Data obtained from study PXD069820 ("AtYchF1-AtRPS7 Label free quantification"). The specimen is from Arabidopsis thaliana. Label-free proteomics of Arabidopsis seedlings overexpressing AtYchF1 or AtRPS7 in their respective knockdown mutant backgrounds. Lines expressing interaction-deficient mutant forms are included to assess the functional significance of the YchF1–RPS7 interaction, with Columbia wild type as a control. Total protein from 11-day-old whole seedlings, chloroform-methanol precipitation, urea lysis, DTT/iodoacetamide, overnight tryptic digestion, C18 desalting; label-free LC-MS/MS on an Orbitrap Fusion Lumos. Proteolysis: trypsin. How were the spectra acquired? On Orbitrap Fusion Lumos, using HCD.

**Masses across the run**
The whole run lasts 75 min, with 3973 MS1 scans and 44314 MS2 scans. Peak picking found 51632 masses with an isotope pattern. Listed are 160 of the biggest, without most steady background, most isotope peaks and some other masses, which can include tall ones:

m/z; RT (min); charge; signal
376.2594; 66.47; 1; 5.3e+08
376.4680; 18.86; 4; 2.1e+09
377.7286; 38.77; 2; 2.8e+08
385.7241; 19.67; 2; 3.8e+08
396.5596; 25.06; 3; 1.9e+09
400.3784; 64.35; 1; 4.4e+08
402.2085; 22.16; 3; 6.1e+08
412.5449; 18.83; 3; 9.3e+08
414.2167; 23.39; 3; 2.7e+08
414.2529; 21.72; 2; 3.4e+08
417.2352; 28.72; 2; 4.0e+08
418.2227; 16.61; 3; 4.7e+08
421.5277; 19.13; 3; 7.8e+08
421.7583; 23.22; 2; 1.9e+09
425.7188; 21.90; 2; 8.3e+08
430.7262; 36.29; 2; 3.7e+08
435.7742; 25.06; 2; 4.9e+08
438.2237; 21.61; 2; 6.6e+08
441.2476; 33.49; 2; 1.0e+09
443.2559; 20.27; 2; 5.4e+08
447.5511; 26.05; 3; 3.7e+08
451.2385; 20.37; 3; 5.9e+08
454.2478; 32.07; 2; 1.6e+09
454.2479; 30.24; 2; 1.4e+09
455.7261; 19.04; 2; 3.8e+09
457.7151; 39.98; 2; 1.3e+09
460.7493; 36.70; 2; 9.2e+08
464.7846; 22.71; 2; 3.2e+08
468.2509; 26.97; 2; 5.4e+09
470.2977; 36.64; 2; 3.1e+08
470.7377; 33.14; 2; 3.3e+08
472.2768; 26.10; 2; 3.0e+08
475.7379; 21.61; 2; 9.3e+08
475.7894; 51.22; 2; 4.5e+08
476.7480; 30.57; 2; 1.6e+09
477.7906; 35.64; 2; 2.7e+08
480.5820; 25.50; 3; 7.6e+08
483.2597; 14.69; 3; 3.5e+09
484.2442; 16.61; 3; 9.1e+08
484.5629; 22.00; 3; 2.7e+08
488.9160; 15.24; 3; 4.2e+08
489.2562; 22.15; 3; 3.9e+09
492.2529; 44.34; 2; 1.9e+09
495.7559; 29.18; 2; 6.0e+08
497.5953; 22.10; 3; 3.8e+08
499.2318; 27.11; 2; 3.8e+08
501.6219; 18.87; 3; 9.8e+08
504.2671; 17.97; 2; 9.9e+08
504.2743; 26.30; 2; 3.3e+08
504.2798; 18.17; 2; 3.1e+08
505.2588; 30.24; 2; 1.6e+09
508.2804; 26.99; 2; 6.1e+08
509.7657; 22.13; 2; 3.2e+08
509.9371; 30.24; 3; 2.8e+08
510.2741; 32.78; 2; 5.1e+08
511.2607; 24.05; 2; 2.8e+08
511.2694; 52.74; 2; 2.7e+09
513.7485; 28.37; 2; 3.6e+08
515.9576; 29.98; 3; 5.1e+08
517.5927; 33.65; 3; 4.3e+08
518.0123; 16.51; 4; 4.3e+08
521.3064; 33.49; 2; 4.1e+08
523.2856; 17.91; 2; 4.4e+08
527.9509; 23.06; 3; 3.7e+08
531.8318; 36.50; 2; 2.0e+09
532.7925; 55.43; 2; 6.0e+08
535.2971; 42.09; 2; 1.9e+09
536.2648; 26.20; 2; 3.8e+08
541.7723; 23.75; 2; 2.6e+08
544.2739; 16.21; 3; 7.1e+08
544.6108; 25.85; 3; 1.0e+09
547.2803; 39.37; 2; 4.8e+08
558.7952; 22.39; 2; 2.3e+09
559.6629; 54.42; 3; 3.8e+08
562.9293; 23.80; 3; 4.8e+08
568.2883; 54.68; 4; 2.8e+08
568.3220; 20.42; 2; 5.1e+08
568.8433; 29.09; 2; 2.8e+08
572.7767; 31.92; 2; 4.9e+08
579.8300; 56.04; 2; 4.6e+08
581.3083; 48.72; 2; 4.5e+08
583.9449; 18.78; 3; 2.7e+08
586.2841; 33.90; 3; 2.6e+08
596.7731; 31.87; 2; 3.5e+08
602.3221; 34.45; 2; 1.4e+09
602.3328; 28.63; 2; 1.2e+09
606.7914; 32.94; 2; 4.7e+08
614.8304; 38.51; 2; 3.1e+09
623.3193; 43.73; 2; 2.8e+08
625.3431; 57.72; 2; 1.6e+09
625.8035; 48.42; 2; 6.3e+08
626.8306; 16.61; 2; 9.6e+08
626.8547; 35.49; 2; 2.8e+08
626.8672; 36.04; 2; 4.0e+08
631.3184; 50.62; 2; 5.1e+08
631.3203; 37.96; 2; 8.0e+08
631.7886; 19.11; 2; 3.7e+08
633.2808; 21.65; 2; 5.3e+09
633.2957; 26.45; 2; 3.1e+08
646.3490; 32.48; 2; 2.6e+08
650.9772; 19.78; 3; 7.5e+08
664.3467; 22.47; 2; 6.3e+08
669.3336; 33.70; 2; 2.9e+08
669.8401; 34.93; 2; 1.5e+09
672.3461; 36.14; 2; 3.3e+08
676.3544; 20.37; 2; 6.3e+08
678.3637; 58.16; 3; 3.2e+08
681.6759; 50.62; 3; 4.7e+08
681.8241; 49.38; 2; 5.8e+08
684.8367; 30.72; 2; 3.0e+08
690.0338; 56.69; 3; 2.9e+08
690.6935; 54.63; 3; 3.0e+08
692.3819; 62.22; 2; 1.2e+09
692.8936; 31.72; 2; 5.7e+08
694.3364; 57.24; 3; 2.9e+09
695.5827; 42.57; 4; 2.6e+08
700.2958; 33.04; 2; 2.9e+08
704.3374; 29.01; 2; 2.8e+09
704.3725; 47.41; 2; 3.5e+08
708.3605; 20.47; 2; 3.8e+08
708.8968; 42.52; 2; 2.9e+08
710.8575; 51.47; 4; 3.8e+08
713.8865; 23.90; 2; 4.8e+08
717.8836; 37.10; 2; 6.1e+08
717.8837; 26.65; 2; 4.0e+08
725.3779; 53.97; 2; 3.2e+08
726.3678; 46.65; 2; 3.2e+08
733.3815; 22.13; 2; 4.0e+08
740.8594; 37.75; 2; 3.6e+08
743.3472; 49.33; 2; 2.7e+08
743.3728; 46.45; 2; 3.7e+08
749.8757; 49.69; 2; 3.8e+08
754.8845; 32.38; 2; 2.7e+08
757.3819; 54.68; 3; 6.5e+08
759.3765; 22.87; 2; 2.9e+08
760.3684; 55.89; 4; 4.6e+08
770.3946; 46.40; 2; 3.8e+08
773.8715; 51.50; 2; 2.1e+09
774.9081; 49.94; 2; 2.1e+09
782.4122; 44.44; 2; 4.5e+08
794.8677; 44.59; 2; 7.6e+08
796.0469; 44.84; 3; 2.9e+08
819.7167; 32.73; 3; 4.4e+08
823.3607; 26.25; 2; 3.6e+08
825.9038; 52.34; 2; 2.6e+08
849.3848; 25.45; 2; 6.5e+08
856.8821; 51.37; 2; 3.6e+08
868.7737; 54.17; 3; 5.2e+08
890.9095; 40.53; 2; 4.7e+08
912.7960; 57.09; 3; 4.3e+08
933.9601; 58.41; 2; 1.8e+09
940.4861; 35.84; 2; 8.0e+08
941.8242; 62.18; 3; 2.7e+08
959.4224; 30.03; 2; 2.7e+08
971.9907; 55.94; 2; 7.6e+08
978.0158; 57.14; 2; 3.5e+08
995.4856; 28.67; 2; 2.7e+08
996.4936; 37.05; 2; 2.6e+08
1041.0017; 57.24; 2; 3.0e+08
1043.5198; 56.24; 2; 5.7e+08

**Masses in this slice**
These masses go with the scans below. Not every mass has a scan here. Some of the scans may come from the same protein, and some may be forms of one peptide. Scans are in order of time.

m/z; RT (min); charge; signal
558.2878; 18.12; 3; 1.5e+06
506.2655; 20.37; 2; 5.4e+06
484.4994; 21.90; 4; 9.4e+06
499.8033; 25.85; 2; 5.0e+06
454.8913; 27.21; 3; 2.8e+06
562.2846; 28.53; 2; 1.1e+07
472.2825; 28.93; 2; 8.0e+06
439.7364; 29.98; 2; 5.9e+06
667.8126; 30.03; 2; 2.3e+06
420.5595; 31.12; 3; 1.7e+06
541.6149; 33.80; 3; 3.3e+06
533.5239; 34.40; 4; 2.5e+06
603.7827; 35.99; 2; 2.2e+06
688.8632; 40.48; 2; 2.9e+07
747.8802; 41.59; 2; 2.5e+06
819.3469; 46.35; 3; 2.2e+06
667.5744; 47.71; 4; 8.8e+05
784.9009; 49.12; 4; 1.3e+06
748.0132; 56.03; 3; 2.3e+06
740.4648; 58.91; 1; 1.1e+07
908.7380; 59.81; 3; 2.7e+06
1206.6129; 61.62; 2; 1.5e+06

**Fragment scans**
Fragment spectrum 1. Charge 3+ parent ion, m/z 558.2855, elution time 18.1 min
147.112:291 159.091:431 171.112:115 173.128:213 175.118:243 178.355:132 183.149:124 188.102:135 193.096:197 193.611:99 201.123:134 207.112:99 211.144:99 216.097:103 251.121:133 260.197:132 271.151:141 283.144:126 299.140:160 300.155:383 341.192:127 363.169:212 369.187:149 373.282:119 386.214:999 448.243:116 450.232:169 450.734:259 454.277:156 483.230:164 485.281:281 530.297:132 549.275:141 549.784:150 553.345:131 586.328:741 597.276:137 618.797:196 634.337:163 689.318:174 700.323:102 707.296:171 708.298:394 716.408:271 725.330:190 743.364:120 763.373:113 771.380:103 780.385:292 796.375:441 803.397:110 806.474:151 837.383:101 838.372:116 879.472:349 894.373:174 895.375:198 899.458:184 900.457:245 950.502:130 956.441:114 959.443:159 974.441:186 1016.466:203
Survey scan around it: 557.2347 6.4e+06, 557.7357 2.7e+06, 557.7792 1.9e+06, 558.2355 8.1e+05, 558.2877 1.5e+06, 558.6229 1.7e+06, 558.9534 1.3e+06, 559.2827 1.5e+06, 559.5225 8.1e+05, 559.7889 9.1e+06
Ions assigned: 175.118 y1, 386.214 y3, 193.611 y3(2+), 485.281 y4, 586.328 y5, 780.385 y14(2+), 171.112 b2, 974.441 b9, 271.151 y2-H2O, 369.187 y3-NH3, 743.364 y13-NH3(2+), 771.380 y14-H2O(2+)
Plausible peptides:
1. IGQSEKEDSLTVPNR [0.90]
Protein: hypothetical protein (AT9943_LOCUS11421, A0A7G2EJC8)

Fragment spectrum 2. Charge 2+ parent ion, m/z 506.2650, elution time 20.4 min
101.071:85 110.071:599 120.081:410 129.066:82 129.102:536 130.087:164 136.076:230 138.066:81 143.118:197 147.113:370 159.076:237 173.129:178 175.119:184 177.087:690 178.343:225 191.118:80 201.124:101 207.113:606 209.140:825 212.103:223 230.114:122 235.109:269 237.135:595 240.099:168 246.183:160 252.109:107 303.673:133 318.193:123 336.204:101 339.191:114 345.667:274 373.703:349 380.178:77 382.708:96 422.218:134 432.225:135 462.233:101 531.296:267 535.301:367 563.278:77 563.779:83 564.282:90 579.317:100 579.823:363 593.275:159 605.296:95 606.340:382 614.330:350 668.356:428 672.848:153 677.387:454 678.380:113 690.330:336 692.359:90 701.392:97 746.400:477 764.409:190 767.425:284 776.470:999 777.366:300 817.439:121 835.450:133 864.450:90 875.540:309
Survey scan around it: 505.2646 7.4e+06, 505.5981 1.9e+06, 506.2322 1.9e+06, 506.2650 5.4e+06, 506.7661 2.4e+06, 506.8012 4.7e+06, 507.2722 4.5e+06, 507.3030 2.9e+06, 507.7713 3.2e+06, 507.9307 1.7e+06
Ions assigned: 177.087 y2, 252.109 b2, 422.218 b4, 535.301 b5, 606.340 b6, 303.673 b6(2+), 339.191 b7(2+), 764.409 b8, 382.708 b8(2+), 835.450 b9, 159.076 y2-H2O, 230.114 y3-H2O, 746.400 b8-H2O, 373.703 b8-H2O(2+), 817.439 b9-H2O, 110.071 imm. H
Plausible peptides:
1. HNGLLAASASA [0.99]
Protein: Organellar oligopeptidase A, chloroplastic/mitochondrial (OOP, Q94AM1)
Probably co-isolated: HVVFGQVVK (2+, m/z 506.80): 147.113 y1, 237.135 b2, 246.183 y2, 336.204 b3, 668.356 b6, 767.425 b7, 776.470 y7, 875.540 y8

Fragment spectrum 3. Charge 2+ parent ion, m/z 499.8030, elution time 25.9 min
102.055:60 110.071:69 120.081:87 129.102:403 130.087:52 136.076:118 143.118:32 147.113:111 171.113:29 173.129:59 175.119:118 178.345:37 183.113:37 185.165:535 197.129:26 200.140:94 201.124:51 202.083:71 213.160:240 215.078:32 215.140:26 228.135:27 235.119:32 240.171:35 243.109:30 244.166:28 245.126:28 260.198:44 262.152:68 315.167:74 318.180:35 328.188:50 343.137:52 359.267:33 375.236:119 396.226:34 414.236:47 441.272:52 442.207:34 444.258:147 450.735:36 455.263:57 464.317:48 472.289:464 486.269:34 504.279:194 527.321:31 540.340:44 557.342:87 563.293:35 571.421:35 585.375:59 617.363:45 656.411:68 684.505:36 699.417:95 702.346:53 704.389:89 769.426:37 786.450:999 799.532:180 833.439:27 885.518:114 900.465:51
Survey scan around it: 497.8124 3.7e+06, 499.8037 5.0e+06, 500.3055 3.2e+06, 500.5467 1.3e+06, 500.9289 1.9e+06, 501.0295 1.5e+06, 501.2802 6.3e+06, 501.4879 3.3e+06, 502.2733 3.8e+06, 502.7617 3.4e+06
Ions assigned: 175.119 y1, 262.152 y2, 375.236 y3, 472.289 y4, 585.375 y5, 699.417 y6, 786.450 y7, 885.518 y8, 213.160 b2, 414.236 b4, 527.321 b5, 245.126 y2-NH3, 455.263 y4-NH3, 228.135 y4-NH3(2+), 769.426 y7-NH3, 396.226 b4-H2O, 185.165 a2, 173.129 int IS-CO, 183.113 int IS-H2O, 201.124 int IS, 202.083 int SN
Plausible peptides:
1. IVSNIPISR [0.99]
Protein: Ribose-phosphate pyrophosphokinase 4 (PRS4, Q680A5)
Probably co-isolated: AKDIVIVLK (2+, m/z 499.83): 147.113 y1, 200.140 b2, 260.198 y2, 315.167 b3, 359.267 y3, 571.421 y5, 684.505 y6, 799.532 y7

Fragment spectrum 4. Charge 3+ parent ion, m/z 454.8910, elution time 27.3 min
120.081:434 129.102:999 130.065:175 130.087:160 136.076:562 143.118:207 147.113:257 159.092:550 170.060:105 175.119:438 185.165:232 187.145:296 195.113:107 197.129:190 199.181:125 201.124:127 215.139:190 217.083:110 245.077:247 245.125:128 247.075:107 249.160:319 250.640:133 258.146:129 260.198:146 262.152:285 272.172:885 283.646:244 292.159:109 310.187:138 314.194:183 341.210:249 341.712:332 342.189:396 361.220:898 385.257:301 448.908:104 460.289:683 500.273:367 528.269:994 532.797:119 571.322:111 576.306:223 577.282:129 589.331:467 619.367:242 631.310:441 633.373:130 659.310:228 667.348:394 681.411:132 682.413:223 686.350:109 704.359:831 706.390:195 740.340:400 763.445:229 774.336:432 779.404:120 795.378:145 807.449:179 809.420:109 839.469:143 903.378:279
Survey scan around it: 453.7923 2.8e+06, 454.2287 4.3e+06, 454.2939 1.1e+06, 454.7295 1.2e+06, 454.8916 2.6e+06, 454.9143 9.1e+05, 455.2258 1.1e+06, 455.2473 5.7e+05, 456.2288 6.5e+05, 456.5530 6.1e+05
Ions assigned: 175.119 y1, 262.152 y2, 361.220 y3, 460.289 y4, 589.331 y5, 704.359 y6, 342.189 b4, 528.269 b5, 659.310 b6, 774.336 b7, 903.378 b8, 245.125 y2-NH3, 571.322 y5-H2O, 686.350 y6-H2O, 314.194 a4, 500.273 a5, 631.310 a6, 159.092 imm. W
Plausible peptides:
1. RGGAWMDEVVSR [0.99]
Protein: Organellar oligopeptidase A, chloroplastic/mitochondrial (OOP, Q94AM1)

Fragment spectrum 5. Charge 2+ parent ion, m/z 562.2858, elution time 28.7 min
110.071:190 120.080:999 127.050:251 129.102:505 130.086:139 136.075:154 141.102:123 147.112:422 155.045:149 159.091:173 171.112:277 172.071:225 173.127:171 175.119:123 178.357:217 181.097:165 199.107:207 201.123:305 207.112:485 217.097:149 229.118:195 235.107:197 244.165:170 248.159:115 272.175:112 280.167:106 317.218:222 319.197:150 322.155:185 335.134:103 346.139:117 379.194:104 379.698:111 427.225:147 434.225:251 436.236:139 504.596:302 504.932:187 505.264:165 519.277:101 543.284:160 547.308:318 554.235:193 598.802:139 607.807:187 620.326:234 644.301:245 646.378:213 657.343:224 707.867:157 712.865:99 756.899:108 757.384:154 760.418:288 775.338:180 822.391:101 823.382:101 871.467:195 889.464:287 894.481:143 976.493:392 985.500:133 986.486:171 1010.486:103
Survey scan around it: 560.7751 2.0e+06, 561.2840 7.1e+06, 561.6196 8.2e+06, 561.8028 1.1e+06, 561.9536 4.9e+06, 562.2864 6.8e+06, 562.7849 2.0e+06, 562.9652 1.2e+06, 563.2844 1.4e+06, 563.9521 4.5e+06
Ions assigned: 147.112 y1, 248.159 y2, 319.197 y3, 434.225 y4, 547.308 y5, 646.378 y6, 760.418 y7, 889.464 y8, 976.493 y9, 235.107 b2, 129.102 y1-H2O, 130.086 y1-NH3, 217.097 b2-H2O, 346.139 b3-H2O, 207.112 a2, 120.080 imm. F
Plausible peptides:
1. FSENVLDATK [0.99]
Protein: Organellar oligopeptidase A, chloroplastic/mitochondrial (OOP, Q94AM1) (or a close relative)

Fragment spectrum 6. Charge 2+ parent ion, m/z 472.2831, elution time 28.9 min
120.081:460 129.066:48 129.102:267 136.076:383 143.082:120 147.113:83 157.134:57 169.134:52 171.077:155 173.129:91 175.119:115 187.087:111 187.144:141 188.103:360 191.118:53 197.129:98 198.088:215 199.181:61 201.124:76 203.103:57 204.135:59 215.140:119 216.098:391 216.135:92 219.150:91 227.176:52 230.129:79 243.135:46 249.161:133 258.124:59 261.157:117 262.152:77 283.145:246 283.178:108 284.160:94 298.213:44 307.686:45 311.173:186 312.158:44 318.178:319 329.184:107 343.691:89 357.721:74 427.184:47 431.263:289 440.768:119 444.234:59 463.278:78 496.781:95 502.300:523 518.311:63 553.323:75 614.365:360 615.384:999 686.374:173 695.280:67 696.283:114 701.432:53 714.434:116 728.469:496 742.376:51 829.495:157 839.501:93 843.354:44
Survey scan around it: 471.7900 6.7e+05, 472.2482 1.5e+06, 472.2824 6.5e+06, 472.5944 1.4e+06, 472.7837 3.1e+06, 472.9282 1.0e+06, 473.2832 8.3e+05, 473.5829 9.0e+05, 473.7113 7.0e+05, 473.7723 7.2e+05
Ions assigned: 147.113 y1, 204.135 y2, 261.157 y3, 318.178 y4, 431.263 y5, 216.135 y5(2+), 502.300 y6, 615.384 y7, 728.469 y8, 216.098 b2, 329.184 b3, 129.102 y1-H2O, 198.088 b2-H2O, 311.173 b3-H2O, 312.158 b3-NH3, 188.103 a2, 463.278 precursor-H2O(2+), 187.144 int TI-CO, 197.129 int TI-H2O, 199.181 int IL-CO, 215.140 int TI, 227.176 int IL, 298.213 int ILA
Plausible peptides:
1. NTILALGGGK [0.99]
Protein: Organellar oligopeptidase A, chloroplastic/mitochondrial (OOP, Q94AM1) (or a close relative)

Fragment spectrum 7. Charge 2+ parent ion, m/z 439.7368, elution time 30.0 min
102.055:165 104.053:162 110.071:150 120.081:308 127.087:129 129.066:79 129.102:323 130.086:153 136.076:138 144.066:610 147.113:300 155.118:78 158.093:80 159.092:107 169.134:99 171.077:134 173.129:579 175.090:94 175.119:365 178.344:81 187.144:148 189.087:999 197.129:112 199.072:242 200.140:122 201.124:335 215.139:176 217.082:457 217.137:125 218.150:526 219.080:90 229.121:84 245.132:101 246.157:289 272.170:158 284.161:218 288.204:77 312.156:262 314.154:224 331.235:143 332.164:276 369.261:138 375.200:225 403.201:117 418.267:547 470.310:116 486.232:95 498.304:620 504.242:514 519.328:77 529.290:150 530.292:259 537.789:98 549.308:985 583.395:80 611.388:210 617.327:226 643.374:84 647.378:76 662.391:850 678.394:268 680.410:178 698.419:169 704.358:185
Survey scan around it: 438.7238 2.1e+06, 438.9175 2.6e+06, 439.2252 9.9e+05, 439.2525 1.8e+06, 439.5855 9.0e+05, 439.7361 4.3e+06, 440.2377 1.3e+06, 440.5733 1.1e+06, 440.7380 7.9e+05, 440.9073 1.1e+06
Ions assigned: 147.113 y1, 218.150 y2, 331.235 y3, 418.267 y4, 549.308 y5, 662.391 y6, 217.082 b2, 129.102 y1-H2O, 130.086 y1-NH3, 200.140 y2-H2O, 201.124 y2-NH3, 199.072 b2-H2O, 312.156 b3-H2O, 189.087 a2, 314.154 int LMS-H2O, 332.164 int LMS, 403.201 int MSIA, 104.053 imm. M
Plausible peptides:
1. DTLMSIAK [0.99]
Protein: Organellar oligopeptidase A, chloroplastic/mitochondrial (OOP, Q94AM1) (or a close relative)
Probably co-isolated: RVLELSLEEAR (3+, m/z 438.92): 175.119 y1, 246.157 y2, 369.261 b3, 375.200 y3, 498.304 b4, 504.242 y4, 611.388 b5, 617.327 y5, 698.419 b6, 704.358 y6

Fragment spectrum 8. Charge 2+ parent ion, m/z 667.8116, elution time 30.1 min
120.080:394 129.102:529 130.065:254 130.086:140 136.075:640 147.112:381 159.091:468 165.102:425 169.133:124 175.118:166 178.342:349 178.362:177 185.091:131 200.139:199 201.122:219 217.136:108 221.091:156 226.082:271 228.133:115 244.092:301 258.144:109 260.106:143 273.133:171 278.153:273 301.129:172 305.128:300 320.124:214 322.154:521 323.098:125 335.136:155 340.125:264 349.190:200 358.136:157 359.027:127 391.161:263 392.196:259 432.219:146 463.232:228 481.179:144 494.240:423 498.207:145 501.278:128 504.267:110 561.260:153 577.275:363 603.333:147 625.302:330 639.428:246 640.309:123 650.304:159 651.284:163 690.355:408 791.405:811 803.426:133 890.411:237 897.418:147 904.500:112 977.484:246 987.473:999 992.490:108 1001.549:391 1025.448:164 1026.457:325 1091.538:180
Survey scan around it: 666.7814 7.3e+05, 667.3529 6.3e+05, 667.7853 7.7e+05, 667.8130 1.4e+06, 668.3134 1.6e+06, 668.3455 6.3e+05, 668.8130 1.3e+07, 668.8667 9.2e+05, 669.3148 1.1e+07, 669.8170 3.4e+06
Ions assigned: 147.112 y1, 278.153 y2, 392.196 y3, 463.232 y4, 577.275 y5, 690.355 y6, 791.405 y7, 977.484 y8, 1091.538 y9, 244.092 b2, 358.136 b3, 129.102 y1-H2O, 130.086 y1-NH3, 226.082 b2-H2O, 340.125 b3-H2O, 159.091 imm. W
Plausible peptides:
1. ENNWTLNANMK [0.99]
Protein: Outer envelope pore protein 21B, chloroplastic (OEP21B, Q9FPG2)

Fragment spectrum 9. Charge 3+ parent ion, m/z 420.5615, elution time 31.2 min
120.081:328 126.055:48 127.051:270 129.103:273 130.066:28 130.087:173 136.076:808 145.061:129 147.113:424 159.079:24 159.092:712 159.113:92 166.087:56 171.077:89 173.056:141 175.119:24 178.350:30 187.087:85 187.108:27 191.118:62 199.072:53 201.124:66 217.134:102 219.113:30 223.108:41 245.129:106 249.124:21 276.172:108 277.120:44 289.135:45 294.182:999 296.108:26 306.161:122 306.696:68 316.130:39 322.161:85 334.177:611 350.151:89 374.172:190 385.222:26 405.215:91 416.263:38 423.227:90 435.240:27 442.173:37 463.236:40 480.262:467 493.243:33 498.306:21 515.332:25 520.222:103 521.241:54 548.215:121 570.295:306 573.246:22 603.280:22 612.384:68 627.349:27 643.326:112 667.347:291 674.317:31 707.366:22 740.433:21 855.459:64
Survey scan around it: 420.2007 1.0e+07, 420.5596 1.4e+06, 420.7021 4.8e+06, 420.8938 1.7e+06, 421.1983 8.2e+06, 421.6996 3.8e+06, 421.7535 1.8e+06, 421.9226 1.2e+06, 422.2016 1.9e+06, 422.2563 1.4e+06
Ions assigned: 147.113 y1, 385.222 y3, 498.306 y4, 627.349 y5, 740.433 y6, 855.459 y7, 219.113 b2, 405.215 b4, 129.103 y1-H2O, 130.087 y1-NH3, 191.118 a2, 120.081 imm. F
Plausible peptides:
1. FASVDLELHTK [0.90]
Protein: Organellar oligopeptidase A, chloroplastic/mitochondrial (OOP, Q94AM1)

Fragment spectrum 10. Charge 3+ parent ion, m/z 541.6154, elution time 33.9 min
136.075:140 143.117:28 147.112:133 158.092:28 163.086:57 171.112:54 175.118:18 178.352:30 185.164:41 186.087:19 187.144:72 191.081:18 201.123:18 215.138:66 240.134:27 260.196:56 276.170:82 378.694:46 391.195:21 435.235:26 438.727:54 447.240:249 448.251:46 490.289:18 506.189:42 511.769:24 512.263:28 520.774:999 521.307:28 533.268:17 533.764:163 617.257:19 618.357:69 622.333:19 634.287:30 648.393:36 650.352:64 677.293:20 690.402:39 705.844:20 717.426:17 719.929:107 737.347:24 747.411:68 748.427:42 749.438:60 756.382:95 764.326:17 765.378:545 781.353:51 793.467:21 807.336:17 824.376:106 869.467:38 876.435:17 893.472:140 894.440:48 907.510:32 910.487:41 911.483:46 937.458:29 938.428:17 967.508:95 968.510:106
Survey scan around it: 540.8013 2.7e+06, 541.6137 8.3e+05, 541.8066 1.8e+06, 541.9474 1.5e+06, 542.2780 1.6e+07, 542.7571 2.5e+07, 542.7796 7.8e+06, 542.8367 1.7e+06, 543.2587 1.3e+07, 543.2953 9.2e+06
Ions assigned: no ion series assigned
Plausible peptides: no peptide assigned
Several fragments fit a peptide of similar m/z: IGYGSITELK (2+, m/z 540.80): 147.112 y1, 171.112 b2, 260.196 y2, 391.195 b4, 490.289 y4, 690.402 y6, 910.487 y8, 967.508 y9

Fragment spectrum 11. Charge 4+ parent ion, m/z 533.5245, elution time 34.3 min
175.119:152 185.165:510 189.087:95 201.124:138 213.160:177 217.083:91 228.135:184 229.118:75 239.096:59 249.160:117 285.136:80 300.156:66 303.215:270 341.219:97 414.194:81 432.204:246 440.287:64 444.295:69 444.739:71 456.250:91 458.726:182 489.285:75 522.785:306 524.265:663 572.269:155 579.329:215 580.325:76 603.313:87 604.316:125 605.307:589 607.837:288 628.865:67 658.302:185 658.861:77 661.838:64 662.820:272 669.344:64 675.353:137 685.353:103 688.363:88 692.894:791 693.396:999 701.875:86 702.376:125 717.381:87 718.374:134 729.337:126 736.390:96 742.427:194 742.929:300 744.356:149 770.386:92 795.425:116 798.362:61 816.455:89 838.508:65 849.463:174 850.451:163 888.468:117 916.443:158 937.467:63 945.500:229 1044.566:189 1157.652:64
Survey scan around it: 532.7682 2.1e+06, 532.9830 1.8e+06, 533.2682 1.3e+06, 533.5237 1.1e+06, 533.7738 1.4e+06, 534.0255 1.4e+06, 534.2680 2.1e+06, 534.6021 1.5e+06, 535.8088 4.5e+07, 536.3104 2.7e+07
Ions assigned: 175.119 y1, 303.215 y2, 718.374 y5, 888.468 y7, 444.739 y7(2+), 1044.566 y9, 522.785 y9(2+), 1157.652 y10, 579.329 y10(2+), 607.837 y11(2+), 701.875 y13(2+), 850.451 y16(2+), 285.136 b2, 432.204 b3, 658.302 b5, 729.337 b6, 414.194 b3-H2O, 798.362 b7-H2O, 228.135 int GLG, 702.376 y13(2+) iso1
Plausible peptides:
1. HFFPEASTGLGVGLHYDKR [0.99]
Protein: Outer envelope pore protein 21B, chloroplastic (OEP21B, Q9FPG2)
Probably co-isolated: IVGAVLVEKEDAVVR (3+, m/z 532.98): 213.160 b2, 341.219 b4, 440.287 b5, 444.295 y4, 688.363 y6, 816.455 y7, 945.500 y8

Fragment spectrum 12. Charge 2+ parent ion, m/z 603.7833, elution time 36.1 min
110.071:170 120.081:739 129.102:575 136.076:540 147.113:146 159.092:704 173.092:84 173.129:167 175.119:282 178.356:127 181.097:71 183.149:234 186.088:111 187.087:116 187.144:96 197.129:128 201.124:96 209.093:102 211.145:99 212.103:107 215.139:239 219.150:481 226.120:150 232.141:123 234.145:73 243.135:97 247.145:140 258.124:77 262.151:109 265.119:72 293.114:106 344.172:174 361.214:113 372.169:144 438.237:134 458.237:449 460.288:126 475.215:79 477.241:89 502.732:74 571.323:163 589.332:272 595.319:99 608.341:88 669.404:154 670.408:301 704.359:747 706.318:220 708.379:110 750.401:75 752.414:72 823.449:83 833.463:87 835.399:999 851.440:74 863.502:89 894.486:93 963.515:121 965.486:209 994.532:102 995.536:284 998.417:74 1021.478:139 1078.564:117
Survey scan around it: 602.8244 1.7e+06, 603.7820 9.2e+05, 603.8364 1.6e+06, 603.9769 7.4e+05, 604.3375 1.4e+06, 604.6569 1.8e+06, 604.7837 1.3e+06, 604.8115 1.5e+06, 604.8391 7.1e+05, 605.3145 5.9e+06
Compared with scan 4, the neutral mass is about 156.10 Da lighter. Recurring here: scan 4's y1, y2, y4, y5 and y6. Shifted by that mass: scan 4's b4 to 186.088 (b3 here), b5 to 372.169 (b4 here).
Ions assigned: 175.119 y1, 262.151 y2, 460.288 y4, 589.332 y5, 704.359 y6, 835.399 y7, 1021.478 y8, 186.088 b3, 372.169 b4, 571.323 y5-H2O, 344.172 y6-NH3(2+), 502.732 y8-NH3(2+), 159.092 imm. W
Plausible peptides:
1. GGAWMDEVVSR [0.99]
Protein: Organellar oligopeptidase A, chloroplastic/mitochondrial (OOP, Q94AM1)
Probably co-isolated: KLNGWGIFGSK (2+, m/z 603.84): 147.113 y1, 234.145 y2, 438.237 y4, 608.341 y6, 851.440 y8, 965.486 y9, 1078.564 y10

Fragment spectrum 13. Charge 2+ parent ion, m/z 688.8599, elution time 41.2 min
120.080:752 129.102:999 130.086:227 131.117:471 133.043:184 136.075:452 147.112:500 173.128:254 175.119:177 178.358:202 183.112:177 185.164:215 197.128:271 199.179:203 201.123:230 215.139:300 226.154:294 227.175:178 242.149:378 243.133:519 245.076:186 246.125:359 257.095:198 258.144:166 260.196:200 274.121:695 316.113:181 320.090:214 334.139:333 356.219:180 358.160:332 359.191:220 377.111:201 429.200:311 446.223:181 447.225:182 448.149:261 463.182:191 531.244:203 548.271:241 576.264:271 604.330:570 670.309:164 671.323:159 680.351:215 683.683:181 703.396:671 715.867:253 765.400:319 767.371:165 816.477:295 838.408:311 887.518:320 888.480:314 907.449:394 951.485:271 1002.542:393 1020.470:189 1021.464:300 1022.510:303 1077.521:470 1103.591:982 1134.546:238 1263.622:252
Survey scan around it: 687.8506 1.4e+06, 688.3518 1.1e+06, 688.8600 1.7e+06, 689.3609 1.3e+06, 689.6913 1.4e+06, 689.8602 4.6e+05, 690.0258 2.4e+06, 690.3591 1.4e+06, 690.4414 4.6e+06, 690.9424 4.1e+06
Ions assigned: 147.112 y1, 604.330 y5, 703.396 y6, 816.477 y7, 887.518 y8, 1002.542 y9, 1103.591 y10, 1263.622 y11, 274.121 b2, 129.102 y1-H2O, 130.086 y1-NH3, 258.144 y2-NH3, 246.125 a2, 377.111 int C(cam)TD, 448.149 int C(cam)TDA, 133.043 imm. C(cam)
Plausible peptides:
1. IC(cam)TDAIVSELQK [0.99]
Protein: Ribose-phosphate pyrophosphokinase 4 (PRS4, Q680A5)

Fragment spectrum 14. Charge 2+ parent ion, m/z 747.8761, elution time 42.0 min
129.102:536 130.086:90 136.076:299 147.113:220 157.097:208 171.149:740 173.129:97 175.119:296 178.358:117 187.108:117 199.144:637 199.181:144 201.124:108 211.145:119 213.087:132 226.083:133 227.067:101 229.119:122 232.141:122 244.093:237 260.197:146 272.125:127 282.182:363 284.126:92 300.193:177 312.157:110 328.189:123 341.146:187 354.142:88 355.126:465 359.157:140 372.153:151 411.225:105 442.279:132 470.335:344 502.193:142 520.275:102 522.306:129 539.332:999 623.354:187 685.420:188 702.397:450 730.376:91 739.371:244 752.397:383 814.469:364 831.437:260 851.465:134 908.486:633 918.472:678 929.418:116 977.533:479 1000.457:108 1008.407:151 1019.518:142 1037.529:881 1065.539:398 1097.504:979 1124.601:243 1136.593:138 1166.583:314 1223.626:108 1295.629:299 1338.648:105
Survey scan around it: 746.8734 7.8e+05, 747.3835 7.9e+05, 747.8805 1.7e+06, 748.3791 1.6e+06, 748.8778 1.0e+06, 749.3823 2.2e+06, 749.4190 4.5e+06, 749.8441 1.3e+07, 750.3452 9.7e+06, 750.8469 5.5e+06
Ions assigned: 175.119 y1, 623.354 y5, 752.397 y6, 851.465 y7, 908.486 y8, 1037.529 y9, 1136.593 y10, 1223.626 y11, 1338.648 y12, 157.097 b2, 272.125 b3, 359.157 b4, 1019.518 y9-H2O, 341.146 b4-H2O, 129.102 a2, 739.371 precursor-NH3(2+), 136.076 imm. Y
Plausible peptides:
1. GVDSVEGVEATLYR [0.99]
Protein: Probable NAD(P)H dehydrogenase (quinone) FQR1-like 2 (At4g36750, O23207)
Probably co-isolated: QDQFYETNPLLK (2+, m/z 748.38): 147.113 y1, 244.093 b2, 260.197 y2, 372.153 b3, 470.335 y4, 814.469 y7, 977.533 y8, 1124.601 y9

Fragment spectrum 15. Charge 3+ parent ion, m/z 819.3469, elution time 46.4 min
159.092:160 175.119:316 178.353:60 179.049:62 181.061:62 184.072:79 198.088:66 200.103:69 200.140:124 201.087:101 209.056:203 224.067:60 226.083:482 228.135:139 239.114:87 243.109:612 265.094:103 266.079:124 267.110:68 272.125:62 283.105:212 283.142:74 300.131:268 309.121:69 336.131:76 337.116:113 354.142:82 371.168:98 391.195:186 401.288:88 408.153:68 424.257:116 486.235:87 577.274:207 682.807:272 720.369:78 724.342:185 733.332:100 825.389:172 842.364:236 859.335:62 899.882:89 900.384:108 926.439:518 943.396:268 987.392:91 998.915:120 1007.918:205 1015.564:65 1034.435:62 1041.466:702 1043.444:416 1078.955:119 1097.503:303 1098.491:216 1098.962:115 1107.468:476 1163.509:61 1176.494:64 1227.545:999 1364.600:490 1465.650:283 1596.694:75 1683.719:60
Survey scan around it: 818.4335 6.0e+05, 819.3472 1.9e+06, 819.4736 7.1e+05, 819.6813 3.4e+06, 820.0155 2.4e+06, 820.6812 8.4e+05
Ions assigned: 175.119 y1, 391.195 y3, 577.274 y4, 724.342 y5, 825.389 y6, 926.439 y7, 1041.466 y8, 1227.545 y9, 1364.600 y10, 682.807 y10(2+), 1465.650 y11, 733.332 y11(2+), 1596.694 y12, 1683.719 y13, 842.364 y13(2+), 899.882 y14(2+), 943.396 y15(2+), 1007.918 y16(2+), 1043.444 y17(2+), 1078.955 y18(2+), 1107.468 y19(2+), 243.109 b2, 300.131 b3, 371.168 b4, 998.915 y16-H2O(2+), 1034.435 y17-H2O(2+), 1098.962 y19-NH3(2+), 226.083 b2-NH3, 283.105 b3-NH3, 354.142 b4-NH3, 200.103 int GAA, 201.087 int AE, 239.114 int TH, 272.125 int AAE, 159.092 imm. W, 900.384 y14(2+) iso1
Plausible peptides:
1. NQGAAESDSMTHWDTTFWSER [0.99]
Protein: Organellar oligopeptidase A, chloroplastic/mitochondrial (OOP, Q94AM1)

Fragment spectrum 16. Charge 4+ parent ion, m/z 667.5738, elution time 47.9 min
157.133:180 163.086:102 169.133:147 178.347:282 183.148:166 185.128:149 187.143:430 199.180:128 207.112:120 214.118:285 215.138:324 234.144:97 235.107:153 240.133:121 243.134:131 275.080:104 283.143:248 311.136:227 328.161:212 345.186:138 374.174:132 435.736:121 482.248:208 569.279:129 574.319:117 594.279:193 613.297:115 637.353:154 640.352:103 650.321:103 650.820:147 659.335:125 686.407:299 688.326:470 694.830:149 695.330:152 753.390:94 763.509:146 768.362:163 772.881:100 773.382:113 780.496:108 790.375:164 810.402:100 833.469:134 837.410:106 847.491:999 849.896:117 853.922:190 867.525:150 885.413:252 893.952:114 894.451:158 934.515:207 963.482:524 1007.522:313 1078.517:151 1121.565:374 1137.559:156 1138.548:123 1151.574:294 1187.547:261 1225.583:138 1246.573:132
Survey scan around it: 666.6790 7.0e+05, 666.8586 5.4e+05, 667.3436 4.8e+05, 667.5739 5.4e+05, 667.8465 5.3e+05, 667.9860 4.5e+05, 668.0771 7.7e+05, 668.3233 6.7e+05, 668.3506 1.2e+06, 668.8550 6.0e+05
Ions assigned: 963.482 y8, 482.248 y8(2+), 1078.517 y9, 1225.583 y10, 613.297 y10(2+), 694.830 y11(2+), 768.362 y12(2+), 849.896 y13(2+), 885.413 y14(2+), 688.326 b7, 695.330 y11(2+) iso1
Plausible peptides:
1. VKDSSGNPIAYFYFDPYSRPSEK [0.90]
Protein: Organellar oligopeptidase A, chloroplastic/mitochondrial (OOP, Q94AM1)

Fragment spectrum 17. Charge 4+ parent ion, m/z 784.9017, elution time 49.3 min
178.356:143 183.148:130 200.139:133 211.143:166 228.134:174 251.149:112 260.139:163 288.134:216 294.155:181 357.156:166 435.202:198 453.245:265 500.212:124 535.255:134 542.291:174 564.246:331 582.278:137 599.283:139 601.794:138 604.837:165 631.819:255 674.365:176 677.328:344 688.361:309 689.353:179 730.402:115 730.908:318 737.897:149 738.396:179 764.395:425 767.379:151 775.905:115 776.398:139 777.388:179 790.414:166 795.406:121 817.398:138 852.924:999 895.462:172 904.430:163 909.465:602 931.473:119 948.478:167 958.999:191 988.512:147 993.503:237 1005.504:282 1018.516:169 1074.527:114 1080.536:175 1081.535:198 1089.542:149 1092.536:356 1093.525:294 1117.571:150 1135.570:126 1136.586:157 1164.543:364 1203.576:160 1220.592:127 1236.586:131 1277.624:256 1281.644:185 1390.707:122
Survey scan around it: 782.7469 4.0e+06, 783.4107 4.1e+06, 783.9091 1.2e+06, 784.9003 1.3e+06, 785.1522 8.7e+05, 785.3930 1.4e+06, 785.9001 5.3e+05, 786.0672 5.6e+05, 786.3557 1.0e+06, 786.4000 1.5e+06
Ions assigned: 435.202 y3, 564.246 y4, 677.328 y5, 790.414 y6, 948.478 y8, 1005.504 y9, 1092.536 y10, 1220.592 y11, 542.291 b5, 631.819 b12(2+), 688.361 b13(2+), 737.897 b14(2+), 795.406 b15(2+), 852.924 b16(2+), 909.465 b17(2+), 958.999 b18(2+), 1074.527 y10-H2O, 1203.576 y11-NH3, 601.794 y11-H2O(2+), 200.139 int VQ-CO, 228.134 int VQ, 738.396 b14(2+) iso1
Plausible peptides:
1. LKEGNPAGC(cam)HVVIVDDLVQSGGTLIEC(cam)QK [0.99]
Protein: Ribose-phosphate pyrophosphokinase 4 (PRS4, Q680A5)

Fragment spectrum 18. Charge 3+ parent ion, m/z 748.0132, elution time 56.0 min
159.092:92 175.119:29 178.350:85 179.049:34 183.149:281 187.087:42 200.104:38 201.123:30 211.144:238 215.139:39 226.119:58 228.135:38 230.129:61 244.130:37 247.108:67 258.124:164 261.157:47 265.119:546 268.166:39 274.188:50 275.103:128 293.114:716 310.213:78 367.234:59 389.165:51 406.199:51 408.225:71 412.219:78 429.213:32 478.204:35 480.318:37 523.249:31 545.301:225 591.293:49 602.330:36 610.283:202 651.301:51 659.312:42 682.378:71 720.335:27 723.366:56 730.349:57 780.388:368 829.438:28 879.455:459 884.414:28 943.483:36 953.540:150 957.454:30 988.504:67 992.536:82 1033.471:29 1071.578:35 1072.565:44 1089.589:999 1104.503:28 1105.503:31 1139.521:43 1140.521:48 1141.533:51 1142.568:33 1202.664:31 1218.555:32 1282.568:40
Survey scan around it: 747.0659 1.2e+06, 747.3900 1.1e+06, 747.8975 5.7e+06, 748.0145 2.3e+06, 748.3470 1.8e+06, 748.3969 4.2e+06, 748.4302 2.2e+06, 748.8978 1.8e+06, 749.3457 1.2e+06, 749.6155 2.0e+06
Ions assigned: 175.119 y1, 274.188 y2, 1282.568 y10, 957.454 y15(2+), 200.104 b3, 159.092 imm. W
Plausible peptides:
1. GAAEFAWNIMDFKEDQDVR [0.90]
Protein: Outer envelope pore protein 21B, chloroplastic (OEP21B, Q9FPG2)

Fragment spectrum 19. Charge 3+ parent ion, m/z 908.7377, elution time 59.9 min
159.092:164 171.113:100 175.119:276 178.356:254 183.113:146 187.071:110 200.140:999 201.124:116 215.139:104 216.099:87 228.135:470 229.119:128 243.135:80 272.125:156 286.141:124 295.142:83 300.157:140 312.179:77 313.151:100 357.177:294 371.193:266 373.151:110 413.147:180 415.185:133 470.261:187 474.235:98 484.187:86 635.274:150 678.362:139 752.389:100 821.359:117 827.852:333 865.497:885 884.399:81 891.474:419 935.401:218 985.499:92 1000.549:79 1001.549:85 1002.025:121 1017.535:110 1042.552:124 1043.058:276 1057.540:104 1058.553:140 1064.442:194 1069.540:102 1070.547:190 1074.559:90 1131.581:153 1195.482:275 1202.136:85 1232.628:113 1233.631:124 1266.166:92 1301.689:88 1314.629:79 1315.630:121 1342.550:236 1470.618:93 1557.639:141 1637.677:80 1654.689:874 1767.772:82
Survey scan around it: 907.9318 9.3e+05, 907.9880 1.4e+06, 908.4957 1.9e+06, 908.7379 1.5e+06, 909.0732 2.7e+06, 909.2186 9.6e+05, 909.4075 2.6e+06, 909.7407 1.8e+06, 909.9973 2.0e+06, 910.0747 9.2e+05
Ions assigned: 175.119 y1, 312.179 y2, 635.274 y4, 821.359 y5, 935.401 y6, 1064.442 y7, 1195.482 y8, 1342.550 y9, 1470.618 y10, 1557.639 y11, 1654.689 y12, 827.852 y12(2+), 1767.772 y13, 884.399 y13(2+), 228.135 b2, 357.177 b3, 1637.677 y12-NH3, 200.140 a2, 171.113 int AV, 187.071 int DA, 201.124 int VE-CO, 215.139 int IE-CO, 216.099 int SQ, 229.119 int VE, 243.135 int IE, 286.141 int DAV, 295.142 int PSQ-H2O, 300.157 int AVE, 313.151 int PSQ, 373.151 int WDA, 415.185 int DAVE, 159.092 imm. W
Plausible peptides:
1. NIEWDAVELPSQFMENWC(cam)YHR [0.99]
Protein: Organellar oligopeptidase A, chloroplastic/mitochondrial (OOP, Q94AM1) (or a close relative)

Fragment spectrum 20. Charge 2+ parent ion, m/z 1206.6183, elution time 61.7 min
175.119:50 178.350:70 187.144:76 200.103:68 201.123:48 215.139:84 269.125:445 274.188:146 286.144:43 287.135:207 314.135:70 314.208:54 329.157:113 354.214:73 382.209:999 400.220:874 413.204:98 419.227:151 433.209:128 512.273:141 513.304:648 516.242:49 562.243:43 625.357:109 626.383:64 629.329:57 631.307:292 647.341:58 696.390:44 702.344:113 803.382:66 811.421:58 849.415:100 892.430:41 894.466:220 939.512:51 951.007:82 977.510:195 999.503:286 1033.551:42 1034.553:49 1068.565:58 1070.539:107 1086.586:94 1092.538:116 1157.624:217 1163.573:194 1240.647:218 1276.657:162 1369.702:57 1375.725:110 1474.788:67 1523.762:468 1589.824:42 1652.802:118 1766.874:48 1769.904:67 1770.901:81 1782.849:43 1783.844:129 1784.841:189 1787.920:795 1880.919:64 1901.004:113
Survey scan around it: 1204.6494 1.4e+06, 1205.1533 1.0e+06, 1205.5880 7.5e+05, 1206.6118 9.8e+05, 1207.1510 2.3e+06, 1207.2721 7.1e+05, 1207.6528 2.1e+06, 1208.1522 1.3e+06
Ions assigned: 175.119 y1, 274.188 y2, 803.382 y6, 999.503 y8, 1070.539 y9, 1240.647 y11, 1523.762 y14, 1652.802 y15, 1880.919 y17, 215.139 b2, 419.227 b4, 647.341 b6, 629.329 b6-H2O, 187.144 a2
Plausible peptides:
1. TLFGIDIEPADGLAPVWNNDVR [0.99]
Protein: Organellar oligopeptidase A, chloroplastic/mitochondrial (OOP, Q94AM1)

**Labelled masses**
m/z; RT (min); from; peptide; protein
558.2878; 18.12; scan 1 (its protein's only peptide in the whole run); IGQSEKEDSLTVPNR; hypothetical protein (A0A7G2EJC8) (rests on one peptide)
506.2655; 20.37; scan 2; HNGLLAASASA; OOP
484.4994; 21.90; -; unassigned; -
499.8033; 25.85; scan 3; IVSNIPISR; PRS4
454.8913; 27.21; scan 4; RGGAWMDEVVSR; OOP
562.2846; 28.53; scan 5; FSENVLDATK; OOP (or a close relative)
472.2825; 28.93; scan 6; NTILALGGGK; OOP (or a close relative)
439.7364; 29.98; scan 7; DTLMSIAK; OOP (or a close relative)
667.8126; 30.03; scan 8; ENNWTLNANMK; OEP21B
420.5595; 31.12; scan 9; FASVDLELHTK; OOP
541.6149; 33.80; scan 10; unassigned; -
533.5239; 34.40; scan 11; HFFPEASTGLGVGLHYDKR; OEP21B
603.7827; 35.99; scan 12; GGAWMDEVVSR; OOP
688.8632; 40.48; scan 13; IC(cam)TDAIVSELQK; PRS4
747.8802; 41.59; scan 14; GVDSVEGVEATLYR; At4g36750
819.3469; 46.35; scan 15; NQGAAESDSMTHWDTTFWSER; OOP
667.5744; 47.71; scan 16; VKDSSGNPIAYFYFDPYSRPSEK; OOP
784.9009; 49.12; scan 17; LKEGNPAGC(cam)HVVIVDDLVQSGGTLIEC(cam)QK; PRS4
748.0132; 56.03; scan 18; GAAEFAWNIMDFKEDQDVR; OEP21B
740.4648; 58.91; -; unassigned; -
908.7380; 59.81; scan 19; NIEWDAVELPSQFMENWC(cam)YHR; OOP (or a close relative)
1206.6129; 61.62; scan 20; TLFGIDIEPADGLAPVWNNDVR; OOP

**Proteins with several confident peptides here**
- Scans 2, 4, 5, 6, 7, 9, 12, 15, 16, 19 and 20: 11 peptides of Organellar oligopeptidase A, chloroplastic/mitochondrial (OOP, Q94AM1). These scans cover residues 260-269, 417-437, 469-490, 494-528, 594-622, 656-666, 750-759 and 781-791 of its 791 residues. 4 of the peptides could also come from a close relative.
- Scans 3, 13 and 17: 3 peptides of Ribose-phosphate pyrophosphokinase 4 (PRS4, Q680A5). These scans cover residues 14-25, 140-148 and 234-262 of its 337 residues.
- Scans 8, 11 and 18: 3 peptides of Outer envelope pore protein 21B, chloroplastic (OEP21B, Q9FPG2). These scans cover residues 52-70, 112-130 and 148-158 of its 167 residues.